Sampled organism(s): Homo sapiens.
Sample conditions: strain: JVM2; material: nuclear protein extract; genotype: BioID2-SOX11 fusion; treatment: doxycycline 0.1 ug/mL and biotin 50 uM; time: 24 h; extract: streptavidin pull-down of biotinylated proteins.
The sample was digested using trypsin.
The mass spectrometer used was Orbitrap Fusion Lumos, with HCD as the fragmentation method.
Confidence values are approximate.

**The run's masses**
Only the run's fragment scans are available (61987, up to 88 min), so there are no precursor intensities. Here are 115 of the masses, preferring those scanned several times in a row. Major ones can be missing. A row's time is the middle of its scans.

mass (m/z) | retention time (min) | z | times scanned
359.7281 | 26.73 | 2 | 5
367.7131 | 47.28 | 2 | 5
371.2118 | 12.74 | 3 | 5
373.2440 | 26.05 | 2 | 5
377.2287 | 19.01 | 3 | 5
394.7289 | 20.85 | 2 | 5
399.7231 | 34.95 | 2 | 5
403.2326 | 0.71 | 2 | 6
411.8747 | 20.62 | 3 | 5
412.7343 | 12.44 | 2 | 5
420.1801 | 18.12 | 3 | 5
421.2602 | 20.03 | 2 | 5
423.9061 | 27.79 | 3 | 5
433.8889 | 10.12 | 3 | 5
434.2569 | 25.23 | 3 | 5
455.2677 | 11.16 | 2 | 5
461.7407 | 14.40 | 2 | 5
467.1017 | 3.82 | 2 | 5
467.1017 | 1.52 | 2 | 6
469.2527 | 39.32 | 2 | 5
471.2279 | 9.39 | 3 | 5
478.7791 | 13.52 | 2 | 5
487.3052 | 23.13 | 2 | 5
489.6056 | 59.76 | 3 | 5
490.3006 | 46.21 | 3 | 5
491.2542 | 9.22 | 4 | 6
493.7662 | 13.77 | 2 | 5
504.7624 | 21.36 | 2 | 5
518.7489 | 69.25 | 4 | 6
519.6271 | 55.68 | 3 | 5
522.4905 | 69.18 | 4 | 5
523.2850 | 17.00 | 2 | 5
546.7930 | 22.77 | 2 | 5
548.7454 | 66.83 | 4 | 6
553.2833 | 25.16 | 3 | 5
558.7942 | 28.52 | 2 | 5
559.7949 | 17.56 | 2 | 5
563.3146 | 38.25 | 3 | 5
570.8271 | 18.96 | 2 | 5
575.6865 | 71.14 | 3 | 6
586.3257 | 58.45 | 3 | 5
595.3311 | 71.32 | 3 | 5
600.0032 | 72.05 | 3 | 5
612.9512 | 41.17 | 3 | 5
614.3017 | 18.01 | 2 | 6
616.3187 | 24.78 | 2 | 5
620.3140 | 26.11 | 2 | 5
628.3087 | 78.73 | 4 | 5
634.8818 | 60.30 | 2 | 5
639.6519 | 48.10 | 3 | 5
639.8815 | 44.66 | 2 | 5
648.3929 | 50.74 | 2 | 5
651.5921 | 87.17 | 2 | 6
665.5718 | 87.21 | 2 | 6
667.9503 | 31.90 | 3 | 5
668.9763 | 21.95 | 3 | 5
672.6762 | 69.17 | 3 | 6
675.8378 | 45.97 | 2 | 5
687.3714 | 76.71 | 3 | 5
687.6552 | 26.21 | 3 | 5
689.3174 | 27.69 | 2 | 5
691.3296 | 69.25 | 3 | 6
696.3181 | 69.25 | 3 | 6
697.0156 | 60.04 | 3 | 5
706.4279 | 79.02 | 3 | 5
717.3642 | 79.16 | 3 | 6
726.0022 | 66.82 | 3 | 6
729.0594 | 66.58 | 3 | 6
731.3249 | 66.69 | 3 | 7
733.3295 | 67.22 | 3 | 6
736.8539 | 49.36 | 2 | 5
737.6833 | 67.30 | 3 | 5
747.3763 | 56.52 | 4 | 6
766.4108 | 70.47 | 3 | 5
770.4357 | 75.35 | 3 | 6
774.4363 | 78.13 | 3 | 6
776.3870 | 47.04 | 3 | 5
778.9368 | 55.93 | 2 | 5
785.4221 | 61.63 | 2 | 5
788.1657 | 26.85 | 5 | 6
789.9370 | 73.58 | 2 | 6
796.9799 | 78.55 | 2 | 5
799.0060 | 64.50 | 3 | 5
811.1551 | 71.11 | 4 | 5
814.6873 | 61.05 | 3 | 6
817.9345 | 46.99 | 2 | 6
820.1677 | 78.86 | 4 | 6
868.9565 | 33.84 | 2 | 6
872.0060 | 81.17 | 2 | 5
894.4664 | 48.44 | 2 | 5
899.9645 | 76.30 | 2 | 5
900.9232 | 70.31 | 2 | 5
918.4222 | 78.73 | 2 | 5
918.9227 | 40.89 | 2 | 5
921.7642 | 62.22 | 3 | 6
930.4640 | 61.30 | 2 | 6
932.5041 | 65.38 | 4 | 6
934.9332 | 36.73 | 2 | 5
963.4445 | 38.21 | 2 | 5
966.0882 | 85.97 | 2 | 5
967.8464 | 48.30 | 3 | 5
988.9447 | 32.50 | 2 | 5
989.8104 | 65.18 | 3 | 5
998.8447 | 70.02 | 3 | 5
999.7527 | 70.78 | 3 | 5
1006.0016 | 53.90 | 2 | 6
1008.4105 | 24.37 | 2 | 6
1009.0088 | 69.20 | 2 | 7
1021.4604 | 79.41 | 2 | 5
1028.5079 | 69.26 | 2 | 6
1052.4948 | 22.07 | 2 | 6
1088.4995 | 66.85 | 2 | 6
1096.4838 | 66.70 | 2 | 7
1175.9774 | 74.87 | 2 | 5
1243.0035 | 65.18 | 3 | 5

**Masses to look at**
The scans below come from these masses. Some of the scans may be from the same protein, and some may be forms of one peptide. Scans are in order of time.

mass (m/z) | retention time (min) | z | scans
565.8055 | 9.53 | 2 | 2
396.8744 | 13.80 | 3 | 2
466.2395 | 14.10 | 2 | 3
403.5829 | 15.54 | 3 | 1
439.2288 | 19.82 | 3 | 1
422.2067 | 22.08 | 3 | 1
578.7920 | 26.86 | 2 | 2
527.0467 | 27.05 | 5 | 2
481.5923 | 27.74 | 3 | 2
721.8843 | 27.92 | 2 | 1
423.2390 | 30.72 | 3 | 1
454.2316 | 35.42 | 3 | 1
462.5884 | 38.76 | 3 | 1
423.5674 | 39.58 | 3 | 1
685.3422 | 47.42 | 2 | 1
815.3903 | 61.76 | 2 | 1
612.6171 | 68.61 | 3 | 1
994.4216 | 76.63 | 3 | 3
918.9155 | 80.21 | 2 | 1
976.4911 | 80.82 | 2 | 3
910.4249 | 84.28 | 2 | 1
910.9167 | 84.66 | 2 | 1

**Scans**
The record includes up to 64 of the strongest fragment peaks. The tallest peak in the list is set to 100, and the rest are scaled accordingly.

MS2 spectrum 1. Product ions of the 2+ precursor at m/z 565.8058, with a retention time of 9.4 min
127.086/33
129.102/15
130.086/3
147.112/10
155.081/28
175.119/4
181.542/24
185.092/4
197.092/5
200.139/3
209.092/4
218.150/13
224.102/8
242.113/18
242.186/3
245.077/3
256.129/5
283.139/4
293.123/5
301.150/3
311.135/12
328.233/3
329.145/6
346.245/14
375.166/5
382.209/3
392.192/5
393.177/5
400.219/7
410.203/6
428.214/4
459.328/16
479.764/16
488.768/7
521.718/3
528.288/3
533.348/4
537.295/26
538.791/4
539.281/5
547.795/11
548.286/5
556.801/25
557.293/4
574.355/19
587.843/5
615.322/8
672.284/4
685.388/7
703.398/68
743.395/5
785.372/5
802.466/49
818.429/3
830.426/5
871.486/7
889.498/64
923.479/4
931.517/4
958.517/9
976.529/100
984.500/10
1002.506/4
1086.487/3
Peak annotations:
  127.086 a_2+
  129.102 y_1-H2O+
  130.086 y_1-NH3+
  147.112 y_1+
  155.081 b_2+
  185.092 internal PS
  200.139 y_2-H2O+
  218.150 y_2+
  224.102 b_3-H2O+
  242.113 b_3+
  242.186 internal IK
  245.077 internal ED
  301.150 a_4+
  311.135 b_4-H2O+
  328.233 y_3-H2O+
  329.145 b_4+
  346.245 y_3+
  400.219 a_5+
  410.203 b_5-H2O+
  428.214 b_5+
  459.328 y_4+
  479.764 y_9-H2O++
  488.768 y_9++
  528.288 y_10-H2O++
  537.295 y_10++
  556.801 precursor-H2O++
  557.293 precursor-NH3++
  574.355 y_5+
  672.284 b_7+
  685.388 y_6-H2O+
  703.398 y_6+
  785.372 b_8+
  802.466 y_7+
  871.486 y_8-H2O+
  889.498 y_8+
  958.517 y_9-H2O+
  976.529 y_9+
  984.500 b_10+
Best hit: GPSSVEDIKAK (very high)

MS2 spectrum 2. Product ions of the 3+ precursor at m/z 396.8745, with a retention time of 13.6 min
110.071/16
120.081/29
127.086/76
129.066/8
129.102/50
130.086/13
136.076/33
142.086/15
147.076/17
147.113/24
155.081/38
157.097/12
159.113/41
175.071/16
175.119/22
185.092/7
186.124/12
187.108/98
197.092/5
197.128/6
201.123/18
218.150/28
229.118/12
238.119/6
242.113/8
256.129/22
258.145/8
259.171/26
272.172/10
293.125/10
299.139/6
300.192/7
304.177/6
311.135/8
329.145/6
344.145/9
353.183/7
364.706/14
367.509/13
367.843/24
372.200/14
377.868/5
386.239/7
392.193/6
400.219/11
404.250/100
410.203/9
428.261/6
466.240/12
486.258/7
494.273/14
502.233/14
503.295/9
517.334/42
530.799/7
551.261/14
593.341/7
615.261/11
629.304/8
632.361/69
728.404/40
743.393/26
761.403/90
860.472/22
Relative to scan 1, this peptide measures about 58.00 Da heavier. Recurring here: that scan's b_2+, b_3+, b_4+, y_1+ and y_2+. Moved by the same mass: scan 1's y_3+ to 404.250, y_4+ to 517.334, y_5+ to 632.361, y_6+ to 761.403, y_7+ to 860.472.
Peak annotations:
  127.086 a_2+
  129.102 y_1-H2O+
  130.086 y_1-NH3+
  147.076 internal SS-CO
  147.113 y_1+
  155.081 b_2+
  157.097 internal PS-CO
  159.113 internal SV-CO
  175.071 internal SS
  185.092 internal PS
  187.108 internal SV
  201.123 y_2-NH3+
  218.150 y_2+
  229.118 internal VE
  242.113 b_3+
  258.145 internal K[Carboxymethyl]A
  259.171 y_4++
  300.192 internal IK[Carboxymethyl]
  311.135 b_4-H2O+
  329.145 b_4+
  344.145 internal VED
  372.200 y_6-H2O++
  377.868 y_10+++
  386.239 y_3-H2O+
  404.250 y_3+
  410.203 b_5-H2O+
  486.258 internal DIK[Carboxymethyl]A
  517.334 y_4+
  615.261 internal PSSVED
  632.361 y_5+
  743.393 y_6-H2O+
  761.403 y_6+
  860.472 y_7+
Best hit: GPSSVEDIK[Carboxymethyl]AK (moderate)

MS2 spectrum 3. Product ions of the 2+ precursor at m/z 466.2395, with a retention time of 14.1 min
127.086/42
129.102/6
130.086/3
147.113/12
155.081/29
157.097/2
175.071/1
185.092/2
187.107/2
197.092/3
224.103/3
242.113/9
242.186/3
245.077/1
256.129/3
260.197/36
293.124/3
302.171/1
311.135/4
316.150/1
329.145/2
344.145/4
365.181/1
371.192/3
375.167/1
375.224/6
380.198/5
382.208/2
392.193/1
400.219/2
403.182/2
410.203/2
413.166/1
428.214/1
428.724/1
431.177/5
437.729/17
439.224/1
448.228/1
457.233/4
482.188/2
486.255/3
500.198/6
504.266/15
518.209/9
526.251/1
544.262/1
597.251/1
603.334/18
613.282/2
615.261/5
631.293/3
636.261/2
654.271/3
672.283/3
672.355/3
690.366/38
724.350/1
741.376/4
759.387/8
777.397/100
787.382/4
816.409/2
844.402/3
Compared with scan 1, the neutral mass is about 199.13 Da lighter. Shared peaks include scan 1's b_2+, b_3+, b_4+, b_5+, b_7+ and y_1+. Moved by the same mass: that scan's y_4+ to 260.197 (y_2+ here), y_5+ to 375.224 (y_3+ here), y_6+ to 504.266 (y_4+ here), y_7+ to 603.334 (y_5+ here), y_8+ to 690.366 (y_6+ here).
Peak annotations:
  127.086 a_2+
  129.102 y_1-H2O+
  130.086 y_1-NH3+
  147.113 y_1+
  155.081 b_2+
  157.097 internal PS-CO
  175.071 internal SS
  185.092 internal PS
  187.107 internal SV
  224.103 b_3-H2O+
  242.113 b_3+
  242.186 y_2-H2O+
  245.077 internal ED
  260.197 y_2+
  302.171 y_5++
  311.135 b_4-H2O+
  316.150 internal SVE
  329.145 b_4+
  344.145 internal VED
  371.192 internal PSSV
  375.224 y_3+
  380.198 y_7-H2O++
  400.219 a_5+
  403.182 internal SSVE
  410.203 b_5-H2O+
  428.214 b_5+
  428.724 y_8-H2O++
  431.177 internal SVED
  437.729 y_8++
  457.233 precursor-H2O++
  486.255 y_4-H2O+
  504.266 y_4+
  603.334 y_5+
  615.261 internal PSSVED
  654.271 b_7-H2O+
  672.283 b_7+
  672.355 y_6-H2O+
  690.366 y_6+
  759.387 y_7-H2O+
  777.397 y_7+
Best hit: GPSSVEDIK (very high)

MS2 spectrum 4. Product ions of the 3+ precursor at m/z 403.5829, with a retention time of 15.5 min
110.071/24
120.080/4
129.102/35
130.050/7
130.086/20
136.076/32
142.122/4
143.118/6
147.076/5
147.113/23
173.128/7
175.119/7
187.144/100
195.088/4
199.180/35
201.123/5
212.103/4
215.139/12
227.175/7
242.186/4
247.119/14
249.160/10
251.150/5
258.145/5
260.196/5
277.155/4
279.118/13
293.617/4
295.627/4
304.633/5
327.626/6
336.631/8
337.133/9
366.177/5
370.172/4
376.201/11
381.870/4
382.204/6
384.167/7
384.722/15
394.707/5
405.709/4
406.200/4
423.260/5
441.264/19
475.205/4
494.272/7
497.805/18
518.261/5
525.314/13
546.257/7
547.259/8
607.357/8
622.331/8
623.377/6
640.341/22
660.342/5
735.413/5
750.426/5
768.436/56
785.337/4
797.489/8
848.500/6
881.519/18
Peak annotations:
  110.071 Imm-H
  129.102 y_1-H2O+
  130.086 y_1-NH3+
  147.113 y_1+
  187.144 a_2+
  199.180 internal II-CO
  215.139 b_2+
  227.175 internal II
  242.186 internal IK
  251.150 internal HL
  258.145 y_2-NH3+
  366.177 internal DHL
  384.722 y_6++
  441.264 y_7++
  494.272 internal IKDH
  497.805 y_8++
  525.314 y_4+
  622.331 y_5-H2O+
  640.341 y_5+
  750.426 y_6-H2O+
  768.436 y_6+
  881.519 y_7+
Best hit: TIIIKDHLQK (very high)

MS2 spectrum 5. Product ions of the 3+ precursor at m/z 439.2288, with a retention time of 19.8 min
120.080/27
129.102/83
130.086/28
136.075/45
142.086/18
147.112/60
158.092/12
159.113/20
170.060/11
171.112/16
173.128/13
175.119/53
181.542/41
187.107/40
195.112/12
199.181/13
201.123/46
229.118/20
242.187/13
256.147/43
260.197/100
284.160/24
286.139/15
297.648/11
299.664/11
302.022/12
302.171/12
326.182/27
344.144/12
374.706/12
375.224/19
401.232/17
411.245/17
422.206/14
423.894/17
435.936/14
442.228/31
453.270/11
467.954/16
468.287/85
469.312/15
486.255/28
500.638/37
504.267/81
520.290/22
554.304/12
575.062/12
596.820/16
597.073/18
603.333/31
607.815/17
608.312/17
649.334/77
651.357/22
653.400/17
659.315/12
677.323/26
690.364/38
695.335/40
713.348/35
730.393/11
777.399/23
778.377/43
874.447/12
Against scan 3, this peptide measures about 384.20 Da heavier. The peaks in common include that scan's y_1+, y_2+, y_3+, y_4+, y_5+, y_5++, y_6+ and y_7+. Moved by the same mass: that scan's b_4+ to 713.348 (b_7+ here).
Peak annotations:
  129.102 y_1-H2O+
  130.086 y_1-NH3+
  147.112 y_1+
  171.112 a_2+
  242.187 y_2-H2O+
  260.197 y_2+
  302.171 y_5++
  344.144 internal VED
  375.224 y_3+
  442.228 b_4+
  486.255 y_4-H2O+
  504.267 y_4+
  603.333 y_5+
  607.815 y_11++
  608.312 y_11++ M+1
  690.364 y_6+
  695.335 b_7-H2O+
  713.348 b_7+
  777.399 y_7+
  874.447 y_8+
Best hit: TPK[Carboxymethyl]GPSSVEDIK (moderate)

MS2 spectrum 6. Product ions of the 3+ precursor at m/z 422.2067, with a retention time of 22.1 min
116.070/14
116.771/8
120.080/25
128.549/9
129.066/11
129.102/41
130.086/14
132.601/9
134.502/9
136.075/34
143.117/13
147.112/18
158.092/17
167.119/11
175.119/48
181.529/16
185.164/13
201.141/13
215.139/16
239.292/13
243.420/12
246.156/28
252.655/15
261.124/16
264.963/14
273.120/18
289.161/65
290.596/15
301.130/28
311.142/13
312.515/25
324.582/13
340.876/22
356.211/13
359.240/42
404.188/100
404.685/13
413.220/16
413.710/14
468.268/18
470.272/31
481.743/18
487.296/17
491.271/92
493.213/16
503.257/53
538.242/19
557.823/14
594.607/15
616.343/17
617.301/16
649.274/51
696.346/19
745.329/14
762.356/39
Peak annotations:
  136.075 Imm-Y
  158.092 y_1-NH3+
  175.119 y_1+
  289.161 y_3+
  301.130 b_2+
  404.188 y_4+
  503.257 y_5+
  616.343 y_6+
  649.274 b_5+
  745.329 b_6-NH3+
  762.356 b_6+
Best hit: YHGYQLVDGGR (very high)

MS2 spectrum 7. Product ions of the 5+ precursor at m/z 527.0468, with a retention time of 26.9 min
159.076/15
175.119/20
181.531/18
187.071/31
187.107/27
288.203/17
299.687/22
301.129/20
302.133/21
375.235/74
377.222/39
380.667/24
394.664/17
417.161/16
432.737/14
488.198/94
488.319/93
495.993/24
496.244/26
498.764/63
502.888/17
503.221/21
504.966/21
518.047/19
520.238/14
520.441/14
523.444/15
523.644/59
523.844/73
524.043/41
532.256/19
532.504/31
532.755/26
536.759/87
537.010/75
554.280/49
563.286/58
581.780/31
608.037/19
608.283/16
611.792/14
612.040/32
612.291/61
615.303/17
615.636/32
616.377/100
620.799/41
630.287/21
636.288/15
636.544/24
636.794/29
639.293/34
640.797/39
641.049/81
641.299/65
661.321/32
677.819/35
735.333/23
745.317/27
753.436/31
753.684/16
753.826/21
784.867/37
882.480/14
Peak annotations:
  159.076 a_2+
  175.119 y_1+
  187.071 b_2+
  288.203 y_2+
  299.687 y_5-H2O++
  301.129 internal YH
  302.133 internal DK[Carboxymethyl]
  375.235 y_3+
  377.222 y_6++
  394.664 b_6++
  417.161 internal DK[Carboxymethyl]D
  432.737 y_7-H2O++
  488.198 b_4+
  488.319 y_4+
  498.764 y_8++
  502.888 b_12+++
  503.221 b_12+++ M+1
  523.444 precursor-H2O^5
  523.644 precursor-NH3^5
  523.844 precursor-NH3^5 M+1
  524.043 precursor-NH3^5 M+2
  554.280 y_9-H2O++
  563.286 y_9++
  581.780 b_9++
  611.792 y_10-H2O++
  612.291 y_10-NH3++
  615.303 y_15+++
  615.636 y_15+++ M+1
  616.377 y_5+
  620.799 y_10++
  630.287 b_10-H2O++
  639.293 b_10++
  677.819 y_11++
  735.333 y_12++
  745.317 b_12-NH3++
  753.436 y_6+
  753.684 y_18+++
  753.826 b_12++
  784.867 y_13++
  882.480 y_7+
Best hit: ADK[Carboxymethyl]DYHFKVDNDENEHQLSLR (moderate)

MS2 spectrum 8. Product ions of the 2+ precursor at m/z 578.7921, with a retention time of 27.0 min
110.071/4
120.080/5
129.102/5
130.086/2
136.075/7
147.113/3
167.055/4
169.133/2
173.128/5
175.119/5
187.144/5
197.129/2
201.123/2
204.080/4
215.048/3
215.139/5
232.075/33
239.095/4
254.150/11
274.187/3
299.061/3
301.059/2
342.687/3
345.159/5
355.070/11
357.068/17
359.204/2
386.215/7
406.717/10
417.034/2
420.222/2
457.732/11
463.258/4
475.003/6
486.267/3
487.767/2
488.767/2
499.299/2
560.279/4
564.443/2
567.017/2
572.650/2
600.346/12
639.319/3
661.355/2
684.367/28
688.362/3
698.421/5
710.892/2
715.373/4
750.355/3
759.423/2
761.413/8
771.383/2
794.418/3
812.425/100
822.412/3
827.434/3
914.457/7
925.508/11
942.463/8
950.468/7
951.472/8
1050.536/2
Peak annotations:
  175.119 y_1+
  187.144 internal TI-CO
  197.129 internal TI-H2O
  204.080 a_2+
  215.139 internal TI
  232.075 b_2+
  345.159 b_3+
  386.215 y_3+
  406.717 y_7++
  463.258 y_8++
  499.299 y_4+
  600.346 y_5+
  715.373 y_6+
  794.418 y_7-H2O+
  812.425 y_7+
  925.508 y_8+
Best hit: AC[Carbamidomethyl]IPDTIPNR (very high)

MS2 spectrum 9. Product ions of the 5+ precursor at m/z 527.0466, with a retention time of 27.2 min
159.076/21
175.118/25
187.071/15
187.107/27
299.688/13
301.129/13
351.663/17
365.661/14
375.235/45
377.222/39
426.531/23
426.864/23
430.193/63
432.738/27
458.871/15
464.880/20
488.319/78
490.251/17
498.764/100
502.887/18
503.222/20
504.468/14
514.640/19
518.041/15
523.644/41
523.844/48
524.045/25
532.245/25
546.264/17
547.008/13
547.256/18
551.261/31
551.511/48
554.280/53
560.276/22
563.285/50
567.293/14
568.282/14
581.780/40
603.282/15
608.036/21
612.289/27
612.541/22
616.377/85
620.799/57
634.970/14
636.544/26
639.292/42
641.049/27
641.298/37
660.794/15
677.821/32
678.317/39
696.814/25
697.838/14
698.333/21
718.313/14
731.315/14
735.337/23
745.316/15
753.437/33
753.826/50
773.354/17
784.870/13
Peak annotations:
  159.076 a_2+
  175.118 y_1+
  187.071 b_2+
  299.688 y_5-H2O++
  301.129 internal YH
  365.661 b_6++
  375.235 y_3+
  377.222 y_6++
  426.531 b_10+++
  426.864 b_10+++ M+1
  430.193 b_4+
  432.738 y_7-H2O++
  488.319 y_4+
  490.251 y_8-NH3++
  498.764 y_8++
  502.887 b_12+++
  503.222 b_12+++ M+1
  523.644 precursor-NH3^5
  523.844 precursor-NH3^5 M+1
  524.045 precursor-NH3^5 M+2
  532.245 b_8++
  554.280 y_9-H2O++
  563.285 y_9++
  581.780 b_9++
  612.289 y_10-NH3++
  616.377 y_5+
  620.799 y_10++
  639.292 b_10++
  677.821 y_11++
  678.317 y_11++ M+1
  735.337 y_12++
  745.316 b_12-NH3++
  753.437 y_6+
  753.826 b_12++
  784.870 y_13++
Best hit: ADKDYHFK[Carboxymethyl]VDNDENEHQLSLR (moderate); ADK[Carboxymethyl]DYHFKVDNDENEHQLSLR (very low)

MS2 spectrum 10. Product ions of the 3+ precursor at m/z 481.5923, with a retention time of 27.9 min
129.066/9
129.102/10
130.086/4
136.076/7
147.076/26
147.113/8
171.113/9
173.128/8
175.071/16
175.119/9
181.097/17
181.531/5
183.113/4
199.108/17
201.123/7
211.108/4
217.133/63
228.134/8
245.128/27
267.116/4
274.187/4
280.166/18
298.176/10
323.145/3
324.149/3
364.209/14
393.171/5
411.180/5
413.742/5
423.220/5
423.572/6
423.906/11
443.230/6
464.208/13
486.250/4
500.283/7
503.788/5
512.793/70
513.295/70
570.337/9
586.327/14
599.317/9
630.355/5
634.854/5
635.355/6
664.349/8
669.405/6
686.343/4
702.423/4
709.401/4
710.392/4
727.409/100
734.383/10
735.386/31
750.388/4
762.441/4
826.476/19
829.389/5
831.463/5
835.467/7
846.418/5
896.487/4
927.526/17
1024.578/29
Peak annotations:
  129.102 y_1-H2O+
  130.086 y_1-NH3+
  147.076 a_2+
  147.113 y_1+
  171.113 internal PT-CO
  173.128 internal TV-CO
  175.071 b_2+
  181.097 internal PT-H2O
  183.113 internal TV-H2O
  199.108 internal PT
  201.123 internal TV
  217.133 internal PF-CO
  245.128 internal PF
  280.166 internal PTV-H2O
  298.176 internal PTV
  364.209 y_6++
  413.742 y_7++
  423.572 y_11+++
  443.230 internal PFPT
  503.788 y_9-H2O++
  512.793 y_9++
  513.295 y_9++ M+1
  586.327 y_10++
  630.355 y_5+
  634.854 y_11++
  635.355 y_11++ M+1
  709.401 y_6-H2O+
  727.409 y_6+
  826.476 y_7+
  927.526 y_8+
  1024.578 y_9+
Best hit: SSPFPTVPTRPEK (very high)

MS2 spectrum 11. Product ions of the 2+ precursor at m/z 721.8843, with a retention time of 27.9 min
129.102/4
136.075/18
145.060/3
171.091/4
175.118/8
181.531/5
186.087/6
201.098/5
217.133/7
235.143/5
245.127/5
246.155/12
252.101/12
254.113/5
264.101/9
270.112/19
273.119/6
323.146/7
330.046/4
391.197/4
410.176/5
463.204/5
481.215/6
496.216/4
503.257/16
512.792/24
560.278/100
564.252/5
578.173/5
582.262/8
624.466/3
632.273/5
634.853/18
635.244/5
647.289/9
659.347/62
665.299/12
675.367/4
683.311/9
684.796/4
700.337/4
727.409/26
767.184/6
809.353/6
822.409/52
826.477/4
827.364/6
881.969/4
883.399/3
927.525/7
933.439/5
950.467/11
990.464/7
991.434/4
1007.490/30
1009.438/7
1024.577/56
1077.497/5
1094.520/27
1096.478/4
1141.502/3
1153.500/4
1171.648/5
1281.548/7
The same neutral mass as scan 10, at another charge and at about the same time. The peaks in common include scan 10's y_6+, y_7+, y_8+, y_9+, y_9++ and y_11++.
Peak annotations:
  129.102 y_1-H2O+
  254.113 b_3-H2O+
  512.792 y_9++
  634.853 y_11++
  727.409 y_6+
  826.477 y_7+
  927.525 y_8+
  1024.577 y_9+
  1171.648 y_10+
Best hit: SSPFPTVPTRPEK (very high)

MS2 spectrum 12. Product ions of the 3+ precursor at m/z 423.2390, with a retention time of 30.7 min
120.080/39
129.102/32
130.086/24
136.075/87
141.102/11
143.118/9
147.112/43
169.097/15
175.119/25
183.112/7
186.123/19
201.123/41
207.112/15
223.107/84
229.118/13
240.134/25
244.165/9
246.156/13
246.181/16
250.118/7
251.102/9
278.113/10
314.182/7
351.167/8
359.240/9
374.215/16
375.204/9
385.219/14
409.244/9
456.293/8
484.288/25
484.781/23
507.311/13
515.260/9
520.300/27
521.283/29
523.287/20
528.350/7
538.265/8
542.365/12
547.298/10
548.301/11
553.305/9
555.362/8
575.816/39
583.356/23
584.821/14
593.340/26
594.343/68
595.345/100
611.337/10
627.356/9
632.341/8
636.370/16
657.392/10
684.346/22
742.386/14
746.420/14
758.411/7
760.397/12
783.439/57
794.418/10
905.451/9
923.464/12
Peak annotations:
  120.080 Imm-F
  129.102 y_1-H2O+
  130.086 y_1-NH3+
  136.075 Imm-Y
  147.112 y_1+
  201.123 a_2+
  229.118 b_2+
  246.181 y_2+
  375.204 internal FIN
  409.244 y_3+
  484.781 y_7++
  520.300 y_8++
  523.287 y_4+
  538.265 internal FINY
  575.816 y_9-H2O++
  584.821 y_9++
  632.341 b_5+
  636.370 y_5+
  783.439 y_6+
Best hit: VEAK[Carbamidomethyl]FINYVK (high)

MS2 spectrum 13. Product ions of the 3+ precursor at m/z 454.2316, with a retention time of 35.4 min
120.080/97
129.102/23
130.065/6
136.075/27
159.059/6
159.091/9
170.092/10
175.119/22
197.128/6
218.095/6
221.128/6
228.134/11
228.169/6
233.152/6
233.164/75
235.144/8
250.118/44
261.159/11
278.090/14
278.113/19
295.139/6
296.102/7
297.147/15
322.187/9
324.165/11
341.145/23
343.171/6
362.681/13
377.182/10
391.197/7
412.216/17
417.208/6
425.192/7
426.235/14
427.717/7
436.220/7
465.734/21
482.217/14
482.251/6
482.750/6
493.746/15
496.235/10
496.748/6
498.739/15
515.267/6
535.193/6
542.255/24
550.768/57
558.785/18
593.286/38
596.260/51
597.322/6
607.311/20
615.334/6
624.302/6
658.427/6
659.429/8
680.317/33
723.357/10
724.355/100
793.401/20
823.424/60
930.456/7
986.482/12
Peak annotations:
  120.080 Imm-F
  136.075 Imm-Y
  175.119 y_1+
  228.134 internal IN
  228.169 internal VK
  233.164 a_2+
  250.118 internal NY-CO
  261.159 b_2+
  278.113 internal NY
  322.187 y_2+
  362.681 y_5++
  377.182 internal NYV
  391.197 internal INY
  412.216 y_6++
  482.217 y_3+
  493.746 y_7++
  542.255 y_8-NH3++
  550.768 y_8++
  596.260 y_4+
  607.311 y_9++
  724.355 y_5+
  823.424 y_6+
  986.482 y_7+
Best hit: FINYVKNC[Carbamidomethyl]FR (very high)

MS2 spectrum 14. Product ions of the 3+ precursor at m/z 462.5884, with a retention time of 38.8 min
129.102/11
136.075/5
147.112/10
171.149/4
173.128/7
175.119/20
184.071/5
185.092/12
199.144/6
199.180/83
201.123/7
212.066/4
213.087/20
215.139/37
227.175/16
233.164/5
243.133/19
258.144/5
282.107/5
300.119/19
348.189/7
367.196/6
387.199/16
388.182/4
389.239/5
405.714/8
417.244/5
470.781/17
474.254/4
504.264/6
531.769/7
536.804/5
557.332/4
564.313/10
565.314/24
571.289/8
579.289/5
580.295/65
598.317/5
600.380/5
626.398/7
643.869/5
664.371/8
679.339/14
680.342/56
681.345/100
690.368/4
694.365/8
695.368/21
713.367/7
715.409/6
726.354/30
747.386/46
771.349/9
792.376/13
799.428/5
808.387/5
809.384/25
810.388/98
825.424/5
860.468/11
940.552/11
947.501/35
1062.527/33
Peak annotations:
  129.102 y_1-H2O+
  147.112 y_1+
  199.180 a_2+
  227.175 b_2+
  258.144 y_2-H2O+
  282.107 internal PDS-H2O
  300.119 internal PDS
  387.199 y_10+++
  389.239 y_3+
  474.254 y_8++
  504.264 y_4+
  531.769 y_9++
  571.289 y_10-H2O++
  580.295 y_10++
  690.368 y_5+
  747.386 y_6+
  860.468 y_7+
  947.501 y_8+
  1062.527 y_9+
Best hit: LIPDSIGK[Carboxymethyl]DIEK (moderate)

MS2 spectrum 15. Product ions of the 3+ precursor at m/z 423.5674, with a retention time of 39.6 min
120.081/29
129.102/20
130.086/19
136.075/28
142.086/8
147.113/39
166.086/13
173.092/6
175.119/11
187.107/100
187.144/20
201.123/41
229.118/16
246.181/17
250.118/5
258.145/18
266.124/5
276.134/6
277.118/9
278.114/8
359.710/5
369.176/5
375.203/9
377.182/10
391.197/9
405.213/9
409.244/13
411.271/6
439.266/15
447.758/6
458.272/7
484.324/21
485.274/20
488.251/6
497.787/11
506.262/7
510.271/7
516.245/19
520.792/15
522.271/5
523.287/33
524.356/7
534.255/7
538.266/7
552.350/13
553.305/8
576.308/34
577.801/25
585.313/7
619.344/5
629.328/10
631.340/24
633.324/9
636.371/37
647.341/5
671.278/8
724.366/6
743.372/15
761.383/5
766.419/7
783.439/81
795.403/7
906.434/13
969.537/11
Relative to scan 12, this peptide measures about 0.99 Da heavier. The peaks in common include that scan's b_2+, y_1+, y_2+, y_3+, y_4+, y_5+ and y_6+. Shifted by that mass, divided by the ion's charge: scan 12's b_5+ to 633.324, y_7++ to 485.274, y_8++ to 520.792, y_9++ to 585.313.
Peak annotations:
  120.081 Imm-F
  129.102 y_1-H2O+
  130.086 y_1-NH3+
  136.075 Imm-Y
  147.113 y_1+
  201.123 a_2+
  229.118 b_2+
  246.181 y_2+
  250.118 internal NY-CO
  258.145 internal AK[Carboxymethyl]
  278.114 internal NY
  375.203 internal FIN
  377.182 internal NYV
  391.197 internal INY
  405.213 internal AK[Carboxymethyl]F
  409.244 y_3+
  485.274 y_7++
  506.262 y_4-NH3+
  520.792 y_8++
  523.287 y_4+
  534.255 internal EAK[Carboxymethyl]F
  538.266 internal FINY
  576.308 y_9-H2O++
  585.313 y_9++
  619.344 y_5-NH3+
  633.324 b_5+
  636.371 y_5+
  766.419 y_6-NH3+
  783.439 y_6+
  969.537 y_7+
Best hit: VEAK[Carboxymethyl]FINYVK (moderate)

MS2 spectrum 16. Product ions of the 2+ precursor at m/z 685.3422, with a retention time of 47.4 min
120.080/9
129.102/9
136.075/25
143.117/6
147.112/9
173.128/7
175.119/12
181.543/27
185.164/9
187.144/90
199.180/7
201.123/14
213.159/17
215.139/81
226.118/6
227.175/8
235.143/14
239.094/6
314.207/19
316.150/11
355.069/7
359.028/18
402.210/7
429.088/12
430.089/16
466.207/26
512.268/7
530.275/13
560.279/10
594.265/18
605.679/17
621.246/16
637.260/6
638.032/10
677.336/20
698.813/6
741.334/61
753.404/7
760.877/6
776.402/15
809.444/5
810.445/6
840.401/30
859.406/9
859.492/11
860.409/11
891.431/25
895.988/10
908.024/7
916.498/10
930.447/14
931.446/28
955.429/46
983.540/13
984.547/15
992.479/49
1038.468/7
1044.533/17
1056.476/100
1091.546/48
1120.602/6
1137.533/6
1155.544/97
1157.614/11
Peak annotations:
  120.080 Imm-F
  173.128 internal VT-CO
  175.119 y_1+
  185.164 internal IV-CO
  187.144 a_2+
  201.123 internal VT
  213.159 internal IV
  215.139 b_2+
  314.207 b_3+
  316.150 internal VTD
  402.210 y_4-CH4SO+
  466.207 y_4+
  512.268 b_5-H2O+
  594.265 y_5+
  677.336 y_6-CH4SO+
  741.334 y_6+
  776.402 y_7-CH4SO+
  840.401 y_7+
  891.431 y_8-CH4SO+
  955.429 y_8+
  992.479 y_9-CH4SO+
  1038.468 y_9-H2O+
  1056.476 y_9+
  1091.546 y_10-CH4SO+
  1137.533 y_10-H2O+
  1155.544 y_10+
Best hit: TIVTDVFQGSM[Oxidation]R (very high)

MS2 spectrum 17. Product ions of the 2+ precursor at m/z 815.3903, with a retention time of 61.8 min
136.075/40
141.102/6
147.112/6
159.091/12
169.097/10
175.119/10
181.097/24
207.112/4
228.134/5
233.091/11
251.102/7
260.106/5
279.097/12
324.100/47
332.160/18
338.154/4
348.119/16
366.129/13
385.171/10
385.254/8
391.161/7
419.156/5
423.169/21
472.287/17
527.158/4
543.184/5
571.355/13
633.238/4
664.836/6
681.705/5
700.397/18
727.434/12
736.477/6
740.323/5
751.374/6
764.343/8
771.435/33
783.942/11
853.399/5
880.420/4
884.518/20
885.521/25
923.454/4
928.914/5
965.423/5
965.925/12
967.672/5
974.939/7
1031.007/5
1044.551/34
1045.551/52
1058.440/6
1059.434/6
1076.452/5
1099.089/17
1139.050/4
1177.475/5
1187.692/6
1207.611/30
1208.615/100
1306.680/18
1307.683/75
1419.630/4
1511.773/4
Peak annotations:
  136.075 Imm-Y
  175.119 y_1+
  324.100 b_2+
  385.254 y_3+
  423.169 b_3+
  472.287 y_4+
  571.355 y_5+
  700.397 y_6+
  771.435 y_7+
  884.518 y_8+
  1044.551 y_9+
  1059.434 b_8+
  1207.611 y_10+
  1306.680 y_11+
Best hit: YC[Carbamidomethyl]VYC[Carbamidomethyl]LAEVSPLR (very high)

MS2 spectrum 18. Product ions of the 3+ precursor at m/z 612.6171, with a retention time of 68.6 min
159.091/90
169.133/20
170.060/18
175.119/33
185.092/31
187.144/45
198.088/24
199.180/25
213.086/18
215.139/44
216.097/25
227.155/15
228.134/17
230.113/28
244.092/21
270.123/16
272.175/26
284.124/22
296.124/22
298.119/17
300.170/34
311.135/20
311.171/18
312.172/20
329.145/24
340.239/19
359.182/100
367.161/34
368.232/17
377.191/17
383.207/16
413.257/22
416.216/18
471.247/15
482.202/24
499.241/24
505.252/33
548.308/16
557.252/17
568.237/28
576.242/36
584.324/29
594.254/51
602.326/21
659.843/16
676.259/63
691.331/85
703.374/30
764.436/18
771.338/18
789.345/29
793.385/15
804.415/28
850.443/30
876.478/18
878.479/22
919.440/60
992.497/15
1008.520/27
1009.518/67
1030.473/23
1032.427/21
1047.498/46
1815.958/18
Peak annotations:
  159.091 Imm-W
  175.119 y_1+
  311.135 internal QEA-H2O
  329.145 internal QEA
  359.182 y_2-H2O+
  377.191 y_2+
  505.252 y_3+
  676.259 b_6+
  691.331 y_4+
  771.338 b_7-H2O+
  789.345 b_7+
  804.415 y_5+
  919.440 y_6+
  1030.473 y_7-NH3+
  1032.427 b_9+
  1047.498 y_7+
Best hit: MTDQEAIQDLWQW[Oxidation]R (high)

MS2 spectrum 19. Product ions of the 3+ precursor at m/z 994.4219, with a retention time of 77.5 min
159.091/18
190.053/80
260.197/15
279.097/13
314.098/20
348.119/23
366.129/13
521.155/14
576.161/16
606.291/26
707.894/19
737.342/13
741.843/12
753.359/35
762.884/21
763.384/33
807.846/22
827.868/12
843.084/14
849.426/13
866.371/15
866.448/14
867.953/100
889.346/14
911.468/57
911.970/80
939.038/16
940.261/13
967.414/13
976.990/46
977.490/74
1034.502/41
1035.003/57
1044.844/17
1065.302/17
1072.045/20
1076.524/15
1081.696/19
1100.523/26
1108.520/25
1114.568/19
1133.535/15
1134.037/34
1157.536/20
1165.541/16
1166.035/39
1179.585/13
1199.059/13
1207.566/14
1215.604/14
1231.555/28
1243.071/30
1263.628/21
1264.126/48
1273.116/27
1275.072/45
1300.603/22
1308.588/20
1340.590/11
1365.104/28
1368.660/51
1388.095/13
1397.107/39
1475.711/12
Peak annotations:
  190.053 b_1+
  260.197 y_2+
  521.155 b_4+
  606.291 y_5+
  753.359 y_6+
  762.884 y_12++
  763.384 y_12++ M+1
  866.448 y_7+
  867.953 y_14++
  911.468 y_15++
  911.970 y_15++ M+1
  976.990 y_16++
  977.490 y_16++ M+1
  1034.502 y_17++
  1035.003 y_17++ M+1
  1157.536 y_19++
  1368.660 y_11+
  1388.095 y_23-NH3++
Best hit: [Acetyl]-M[Oxidation]EDSM[Oxidation]DMDMSPLRPQNYLFGC[Carbamidomethyl]ELK (moderate); [Acetyl]-M[Oxidation]EDSMDM[Oxidation]DMSPLRPQNYLFGC[Carbamidomethyl]ELK (very low)

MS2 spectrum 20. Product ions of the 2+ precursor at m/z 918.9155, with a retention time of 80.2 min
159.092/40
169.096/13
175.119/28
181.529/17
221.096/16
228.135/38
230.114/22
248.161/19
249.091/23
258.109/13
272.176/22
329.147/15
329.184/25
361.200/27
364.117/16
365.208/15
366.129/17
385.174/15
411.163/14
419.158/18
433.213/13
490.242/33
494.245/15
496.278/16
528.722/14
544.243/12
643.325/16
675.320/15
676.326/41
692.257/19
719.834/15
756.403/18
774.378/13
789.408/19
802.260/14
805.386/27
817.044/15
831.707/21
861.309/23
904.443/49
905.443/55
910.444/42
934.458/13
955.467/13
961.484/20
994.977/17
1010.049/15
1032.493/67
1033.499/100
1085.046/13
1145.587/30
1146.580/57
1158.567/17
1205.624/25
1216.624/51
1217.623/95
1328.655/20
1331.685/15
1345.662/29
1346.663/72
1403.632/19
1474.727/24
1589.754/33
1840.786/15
Peak annotations:
  159.092 Imm-W
  175.119 y_1+
  221.096 a_2+
  249.091 b_2+
  329.147 internal QEA
  361.200 y_2+
  364.117 b_3+
  490.242 y_3+
  544.243 internal DLWQ[Deamidated]
  676.326 y_4+
  692.257 b_6+
  789.408 y_5+
  904.443 y_6+
  905.443 y_6+ M+1
  1032.493 y_7+
  1145.587 y_8+
  1216.624 y_9+
  1345.662 y_10+
Best hit: M[Oxidation]TDQEAIQDLWQ[Deamidated]WR (very high)

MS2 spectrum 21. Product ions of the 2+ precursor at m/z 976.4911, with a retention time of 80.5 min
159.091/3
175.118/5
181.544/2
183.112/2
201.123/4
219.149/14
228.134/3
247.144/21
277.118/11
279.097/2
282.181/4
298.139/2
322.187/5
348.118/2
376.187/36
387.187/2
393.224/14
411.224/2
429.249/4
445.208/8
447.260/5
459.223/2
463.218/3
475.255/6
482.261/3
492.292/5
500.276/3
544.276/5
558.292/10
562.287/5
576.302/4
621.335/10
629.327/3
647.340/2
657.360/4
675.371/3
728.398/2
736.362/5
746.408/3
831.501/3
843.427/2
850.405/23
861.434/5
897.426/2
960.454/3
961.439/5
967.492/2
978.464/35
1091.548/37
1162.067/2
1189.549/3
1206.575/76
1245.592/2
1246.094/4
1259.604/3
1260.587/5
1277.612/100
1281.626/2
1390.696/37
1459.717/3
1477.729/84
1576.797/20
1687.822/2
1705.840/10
Peak annotations:
  175.118 y_1+
  183.112 internal SL-H2O
  201.123 internal SL
  219.149 a_2+
  247.144 b_2+
  277.118 internal FE
  322.187 y_2+
  376.187 b_3+
  387.187 internal SLAD
  393.224 y_3+
  447.260 a_4+
  463.218 internal FEVS
  475.255 b_4+
  492.292 y_4+
  544.276 b_5-H2O+
  562.287 b_5+
  621.335 y_5+
  657.360 b_6-H2O+
  675.371 b_6+
  728.398 b_7-H2O+
  736.362 y_6+
  746.408 b_7+
  843.427 b_8-H2O+
  850.405 y_7+
  861.434 b_8+
  960.454 y_8-H2O+
  961.439 y_8-NH3+
  967.492 precursor-H2O++
  978.464 y_8+
  1091.548 y_9+
  1189.549 y_10-NH3+
  1206.575 y_10+
  1259.604 y_11-H2O+
  1260.587 y_11-NH3+
  1277.612 y_11+
  1390.696 y_12+
  1459.717 y_13-H2O+
  1477.729 y_13+
  1576.797 y_14+
  1687.822 y_15-H2O+
  1705.840 y_15+
Best hit: VFEVSLADLQNDEVAFR (very high)

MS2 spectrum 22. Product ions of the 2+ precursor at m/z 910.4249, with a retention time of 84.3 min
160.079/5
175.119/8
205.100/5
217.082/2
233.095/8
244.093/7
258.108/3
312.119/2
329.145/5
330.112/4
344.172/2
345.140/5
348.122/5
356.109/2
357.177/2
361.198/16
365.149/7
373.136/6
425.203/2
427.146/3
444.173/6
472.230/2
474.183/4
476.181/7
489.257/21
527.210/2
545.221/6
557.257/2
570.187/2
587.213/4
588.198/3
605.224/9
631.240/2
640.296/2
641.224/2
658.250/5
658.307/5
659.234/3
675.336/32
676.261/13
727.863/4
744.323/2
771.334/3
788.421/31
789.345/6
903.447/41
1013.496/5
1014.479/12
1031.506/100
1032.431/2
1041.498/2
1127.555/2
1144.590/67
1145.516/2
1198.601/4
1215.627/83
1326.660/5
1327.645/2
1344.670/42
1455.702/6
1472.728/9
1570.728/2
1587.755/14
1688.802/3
Against scan 18, this peptide measures about 15.99 Da lighter. Recurring here: scan 18's b_6+, b_7+, b_9+ and y_1+. Shifted by that mass: scan 18's y_2+ to 361.198, y_3+ to 489.257, y_4+ to 675.336, y_5+ to 788.421, y_6+ to 903.447.
Peak annotations:
  175.119 y_1+
  205.100 a_2+
  217.082 internal TD
  233.095 b_2+
  244.093 internal DQ
  258.108 internal QE
  329.145 internal QEA
  330.112 b_3-H2O+
  344.172 y_2-NH3+
  345.140 internal TDQ
  348.122 b_3+
  357.177 internal IQD
  361.198 y_2+
  373.136 internal DQE
  444.173 internal DQEA
  472.230 y_3-NH3+
  474.183 internal TDQE
  476.181 b_4+
  489.257 y_3+
  587.213 b_5-H2O+
  588.198 b_5-NH3+
  605.224 b_5+
  658.250 b_6-H2O+
  658.307 y_4-NH3+
  659.234 b_6-NH3+
  675.336 y_4+
  676.261 b_6+
  727.863 y_11-H2O++
  771.334 b_7-H2O+
  788.421 y_5+
  789.345 b_7+
  903.447 y_6+
  1013.496 y_7-H2O+
  1014.479 y_7-NH3+
  1031.506 y_7+
  1032.431 b_9+
  1127.555 y_8-NH3+
  1144.590 y_8+
  1145.516 b_10+
  1198.601 y_9-NH3+
  1215.627 y_9+
  1326.660 y_10-H2O+
  1327.645 y_10-NH3+
  1344.670 y_10+
  1455.702 y_11-NH3+
  1472.728 y_11+
  1570.728 y_12-NH3+
  1587.755 y_12+
  1688.802 y_13+
Best hit: MTDQEAIQDLWQWR (very high)

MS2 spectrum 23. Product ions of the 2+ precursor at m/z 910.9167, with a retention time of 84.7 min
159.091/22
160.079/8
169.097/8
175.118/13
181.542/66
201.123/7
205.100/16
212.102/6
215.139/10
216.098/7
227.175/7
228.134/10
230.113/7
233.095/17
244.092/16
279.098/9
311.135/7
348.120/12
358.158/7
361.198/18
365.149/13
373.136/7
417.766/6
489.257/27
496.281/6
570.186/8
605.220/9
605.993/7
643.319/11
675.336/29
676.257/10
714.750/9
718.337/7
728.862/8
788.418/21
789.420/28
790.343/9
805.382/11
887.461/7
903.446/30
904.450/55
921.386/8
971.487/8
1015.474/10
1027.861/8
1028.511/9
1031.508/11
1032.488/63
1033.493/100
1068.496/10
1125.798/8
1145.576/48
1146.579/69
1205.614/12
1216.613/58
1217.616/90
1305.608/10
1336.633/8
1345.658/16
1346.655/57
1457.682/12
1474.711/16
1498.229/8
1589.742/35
Relative to scan 22, the neutral mass is about 0.98 Da heavier. Shared peaks include that scan's b_5+, b_6+, y_1+, y_2+, y_3+, y_4+, y_5+ and y_6+. Shifted by that mass: that scan's y_7+ to 1032.488, y_8+ to 1145.576, y_9+ to 1216.613, y_10+ to 1345.658.
Peak annotations:
  159.091 Imm-W
  175.118 y_1+
  205.100 a_2+
  233.095 b_2+
  348.120 b_3+
  358.158 internal IQ[Deamidated]D
  361.198 y_2+
  373.136 internal DQE
  489.257 y_3+
  605.220 b_5+
  675.336 y_4+
  676.257 b_6+
  788.418 y_5+
  903.446 y_6+
  1015.474 y_7-NH3+
  1032.488 y_7+
  1145.576 y_8+
  1216.613 y_9+
  1345.658 y_10+
Best hit: MTDQEAIQ[Deamidated]DLWQWR (very high)

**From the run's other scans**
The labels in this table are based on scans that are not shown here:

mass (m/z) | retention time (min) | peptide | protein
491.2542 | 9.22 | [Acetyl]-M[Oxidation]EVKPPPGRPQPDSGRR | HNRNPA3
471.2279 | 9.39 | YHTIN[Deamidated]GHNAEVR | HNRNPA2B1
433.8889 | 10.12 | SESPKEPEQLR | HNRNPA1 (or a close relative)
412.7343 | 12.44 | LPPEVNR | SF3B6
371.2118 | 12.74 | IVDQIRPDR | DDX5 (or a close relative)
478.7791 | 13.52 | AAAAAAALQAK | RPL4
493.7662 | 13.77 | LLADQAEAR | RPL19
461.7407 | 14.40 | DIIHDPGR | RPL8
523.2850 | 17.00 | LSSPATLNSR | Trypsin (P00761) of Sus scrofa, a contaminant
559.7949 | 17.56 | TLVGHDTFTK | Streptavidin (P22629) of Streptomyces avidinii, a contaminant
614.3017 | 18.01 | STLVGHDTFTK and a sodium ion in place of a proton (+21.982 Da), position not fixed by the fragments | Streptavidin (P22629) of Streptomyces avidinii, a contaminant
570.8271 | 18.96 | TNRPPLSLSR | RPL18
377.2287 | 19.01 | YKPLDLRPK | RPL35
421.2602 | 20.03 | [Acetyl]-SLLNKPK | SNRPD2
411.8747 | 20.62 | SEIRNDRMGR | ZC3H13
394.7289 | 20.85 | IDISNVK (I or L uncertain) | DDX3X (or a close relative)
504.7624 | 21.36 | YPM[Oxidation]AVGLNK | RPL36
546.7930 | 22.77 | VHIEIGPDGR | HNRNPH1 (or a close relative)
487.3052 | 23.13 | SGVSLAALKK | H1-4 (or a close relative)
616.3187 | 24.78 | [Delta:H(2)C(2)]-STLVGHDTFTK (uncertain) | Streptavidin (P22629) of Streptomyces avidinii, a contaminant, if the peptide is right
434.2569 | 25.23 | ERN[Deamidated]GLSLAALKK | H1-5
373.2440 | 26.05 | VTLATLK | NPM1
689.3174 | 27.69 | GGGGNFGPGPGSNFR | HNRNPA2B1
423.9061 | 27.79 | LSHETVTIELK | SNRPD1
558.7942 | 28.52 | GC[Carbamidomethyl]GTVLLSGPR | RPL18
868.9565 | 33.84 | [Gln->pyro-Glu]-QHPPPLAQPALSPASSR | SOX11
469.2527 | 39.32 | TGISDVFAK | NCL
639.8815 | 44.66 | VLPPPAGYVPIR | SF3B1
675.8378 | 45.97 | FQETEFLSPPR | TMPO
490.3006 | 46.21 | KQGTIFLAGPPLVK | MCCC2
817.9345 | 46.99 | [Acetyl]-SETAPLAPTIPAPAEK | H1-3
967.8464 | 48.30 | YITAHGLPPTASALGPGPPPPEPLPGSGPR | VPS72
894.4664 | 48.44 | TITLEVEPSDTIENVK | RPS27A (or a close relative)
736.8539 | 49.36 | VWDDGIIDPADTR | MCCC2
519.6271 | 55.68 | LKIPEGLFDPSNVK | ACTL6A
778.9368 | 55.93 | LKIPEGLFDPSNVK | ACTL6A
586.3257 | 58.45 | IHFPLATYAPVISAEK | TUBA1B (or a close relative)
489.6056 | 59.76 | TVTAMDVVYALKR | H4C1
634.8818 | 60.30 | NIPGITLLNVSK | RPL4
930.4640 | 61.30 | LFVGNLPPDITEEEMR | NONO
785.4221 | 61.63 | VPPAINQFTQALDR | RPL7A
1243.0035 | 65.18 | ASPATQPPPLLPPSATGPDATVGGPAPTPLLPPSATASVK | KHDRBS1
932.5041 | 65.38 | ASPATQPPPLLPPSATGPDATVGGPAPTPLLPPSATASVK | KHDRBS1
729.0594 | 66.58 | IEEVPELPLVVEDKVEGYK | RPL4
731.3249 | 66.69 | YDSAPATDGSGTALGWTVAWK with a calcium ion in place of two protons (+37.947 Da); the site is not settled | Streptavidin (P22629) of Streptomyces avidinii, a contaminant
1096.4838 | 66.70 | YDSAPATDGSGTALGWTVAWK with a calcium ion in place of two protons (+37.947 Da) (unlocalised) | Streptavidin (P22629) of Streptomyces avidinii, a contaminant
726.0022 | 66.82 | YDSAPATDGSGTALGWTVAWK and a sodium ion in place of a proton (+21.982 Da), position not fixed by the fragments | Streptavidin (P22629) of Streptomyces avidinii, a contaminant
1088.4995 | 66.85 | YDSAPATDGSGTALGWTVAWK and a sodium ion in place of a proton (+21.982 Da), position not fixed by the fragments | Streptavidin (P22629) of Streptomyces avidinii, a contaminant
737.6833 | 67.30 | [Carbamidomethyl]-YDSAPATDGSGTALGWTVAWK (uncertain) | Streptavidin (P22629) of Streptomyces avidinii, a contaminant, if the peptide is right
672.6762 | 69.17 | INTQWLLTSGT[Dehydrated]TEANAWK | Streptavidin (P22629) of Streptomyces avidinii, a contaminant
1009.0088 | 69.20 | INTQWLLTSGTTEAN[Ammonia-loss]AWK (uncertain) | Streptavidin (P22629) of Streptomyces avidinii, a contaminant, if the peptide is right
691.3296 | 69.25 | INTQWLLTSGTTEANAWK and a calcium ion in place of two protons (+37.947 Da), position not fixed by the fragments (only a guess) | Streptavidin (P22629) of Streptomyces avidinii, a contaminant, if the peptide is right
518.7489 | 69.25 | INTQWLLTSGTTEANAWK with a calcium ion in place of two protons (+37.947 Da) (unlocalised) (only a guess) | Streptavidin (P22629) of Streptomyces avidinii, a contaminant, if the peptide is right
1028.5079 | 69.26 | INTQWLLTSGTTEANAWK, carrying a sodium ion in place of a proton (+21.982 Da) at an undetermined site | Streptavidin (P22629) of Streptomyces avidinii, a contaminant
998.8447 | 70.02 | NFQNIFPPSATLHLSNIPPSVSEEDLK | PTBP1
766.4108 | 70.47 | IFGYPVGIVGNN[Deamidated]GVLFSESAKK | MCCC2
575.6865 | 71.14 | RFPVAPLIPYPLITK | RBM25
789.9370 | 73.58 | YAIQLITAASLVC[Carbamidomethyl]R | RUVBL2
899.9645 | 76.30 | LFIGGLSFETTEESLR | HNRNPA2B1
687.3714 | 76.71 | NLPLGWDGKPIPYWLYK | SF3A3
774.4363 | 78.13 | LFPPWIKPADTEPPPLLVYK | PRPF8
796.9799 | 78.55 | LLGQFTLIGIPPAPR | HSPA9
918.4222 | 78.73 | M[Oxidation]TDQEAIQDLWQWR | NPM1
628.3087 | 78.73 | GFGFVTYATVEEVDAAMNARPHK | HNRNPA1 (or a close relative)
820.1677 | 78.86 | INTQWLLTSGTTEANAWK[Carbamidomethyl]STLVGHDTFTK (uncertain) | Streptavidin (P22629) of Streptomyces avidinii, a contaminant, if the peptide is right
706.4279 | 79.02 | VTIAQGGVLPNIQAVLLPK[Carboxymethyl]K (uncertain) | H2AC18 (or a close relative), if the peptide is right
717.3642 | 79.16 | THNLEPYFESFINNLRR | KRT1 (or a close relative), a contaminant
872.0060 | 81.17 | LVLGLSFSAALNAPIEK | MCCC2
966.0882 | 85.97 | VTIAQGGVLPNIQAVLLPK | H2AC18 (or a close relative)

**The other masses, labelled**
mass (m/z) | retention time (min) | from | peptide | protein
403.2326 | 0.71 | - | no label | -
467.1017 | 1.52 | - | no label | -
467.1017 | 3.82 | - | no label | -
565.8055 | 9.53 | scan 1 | GPSSVEDIKAK | NPM1
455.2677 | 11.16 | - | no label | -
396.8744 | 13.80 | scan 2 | GPSSVEDIK[Carboxymethyl]AK (uncertain) | NPM1, if the peptide is right
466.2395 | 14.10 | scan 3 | GPSSVEDIK | NPM1
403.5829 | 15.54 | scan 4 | TIIIKDHLQK | TADA2B
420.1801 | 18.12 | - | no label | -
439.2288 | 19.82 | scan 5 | TPK[Carboxymethyl]GPSSVEDIK (uncertain) | NPM1, if the peptide is right
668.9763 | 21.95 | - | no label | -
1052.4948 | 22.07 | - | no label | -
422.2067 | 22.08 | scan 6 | YHGYQLVDGGR | TADA2B
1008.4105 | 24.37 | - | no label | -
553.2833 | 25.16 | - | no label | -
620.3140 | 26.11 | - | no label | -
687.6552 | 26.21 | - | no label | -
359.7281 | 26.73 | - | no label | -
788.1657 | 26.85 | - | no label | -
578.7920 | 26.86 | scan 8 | AC[Carbamidomethyl]IPDTIPNR | TADA2B
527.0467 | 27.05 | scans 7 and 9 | ADK[Carboxymethyl]DYHFKVDNDENEHQLSLR (uncertain) | NPM1, if the peptide is right
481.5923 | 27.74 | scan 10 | SSPFPTVPTRPEK | GATAD1
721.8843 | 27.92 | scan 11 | SSPFPTVPTRPEK | GATAD1
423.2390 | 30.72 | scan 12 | VEAK[Carbamidomethyl]FINYVK | NPM1
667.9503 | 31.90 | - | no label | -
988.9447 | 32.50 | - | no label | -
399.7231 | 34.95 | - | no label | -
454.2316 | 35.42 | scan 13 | FINYVKNC[Carbamidomethyl]FR | NPM1
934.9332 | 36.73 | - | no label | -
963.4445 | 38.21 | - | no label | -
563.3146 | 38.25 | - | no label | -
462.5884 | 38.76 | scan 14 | LIPDSIGK[Carboxymethyl]DIEK (uncertain) | RPS3A, if the peptide is right
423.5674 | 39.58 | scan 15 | VEAK[Carboxymethyl]FINYVK (uncertain) | NPM1, if the peptide is right
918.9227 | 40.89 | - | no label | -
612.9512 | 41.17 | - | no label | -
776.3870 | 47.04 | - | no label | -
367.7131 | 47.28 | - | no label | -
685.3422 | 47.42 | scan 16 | TIVTDVFQGSM[Oxidation]R | USP39
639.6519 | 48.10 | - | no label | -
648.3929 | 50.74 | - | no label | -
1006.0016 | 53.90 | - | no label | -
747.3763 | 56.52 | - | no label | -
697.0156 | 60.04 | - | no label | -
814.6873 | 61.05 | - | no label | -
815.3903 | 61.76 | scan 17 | YC[Carbamidomethyl]VYC[Carbamidomethyl]LAEVSPLR | TADA2B
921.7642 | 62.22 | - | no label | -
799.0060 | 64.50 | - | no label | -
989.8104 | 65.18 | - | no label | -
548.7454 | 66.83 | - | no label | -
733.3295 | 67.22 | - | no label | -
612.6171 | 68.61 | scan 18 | MTDQEAIQDLWQW[Oxidation]R | NPM1
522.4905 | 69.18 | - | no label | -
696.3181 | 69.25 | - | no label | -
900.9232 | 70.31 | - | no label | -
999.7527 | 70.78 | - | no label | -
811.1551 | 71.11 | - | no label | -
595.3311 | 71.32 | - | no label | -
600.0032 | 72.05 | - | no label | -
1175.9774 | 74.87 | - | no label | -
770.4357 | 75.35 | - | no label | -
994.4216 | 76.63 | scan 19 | [Acetyl]-M[Oxidation]EDSM[Oxidation]DMDMSPLRPQNYLFGC[Carbamidomethyl]ELK (site uncertain) | NPM1
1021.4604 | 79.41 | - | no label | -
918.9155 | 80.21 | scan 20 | M[Oxidation]TDQEAIQDLWQ[Deamidated]WR | NPM1
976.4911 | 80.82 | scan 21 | VFEVSLADLQNDEVAFR | RPS3A
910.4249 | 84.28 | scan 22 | MTDQEAIQDLWQWR | NPM1
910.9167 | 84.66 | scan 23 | MTDQEAIQ[Deamidated]DLWQWR | NPM1
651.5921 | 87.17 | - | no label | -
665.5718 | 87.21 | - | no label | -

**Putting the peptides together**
- Scans 1, 3, 12, 13, 18, 19, 20, 22 and 23: 6 peptides of Nucleophosmin (NPM1, P06748). These scans cover residues 1-24, 240-250 and 264-291 of its 294 residues. Scans 2, 5, 7, 9 and 15 may belong here too.
- Scans 4, 6, 8 and 17: 4 peptides of Transcriptional adapter 2-beta (TADA2B, Q86TJ2). These scans cover residues 8-20, 48-58, 122-131 and 374-383 of its 420 residues.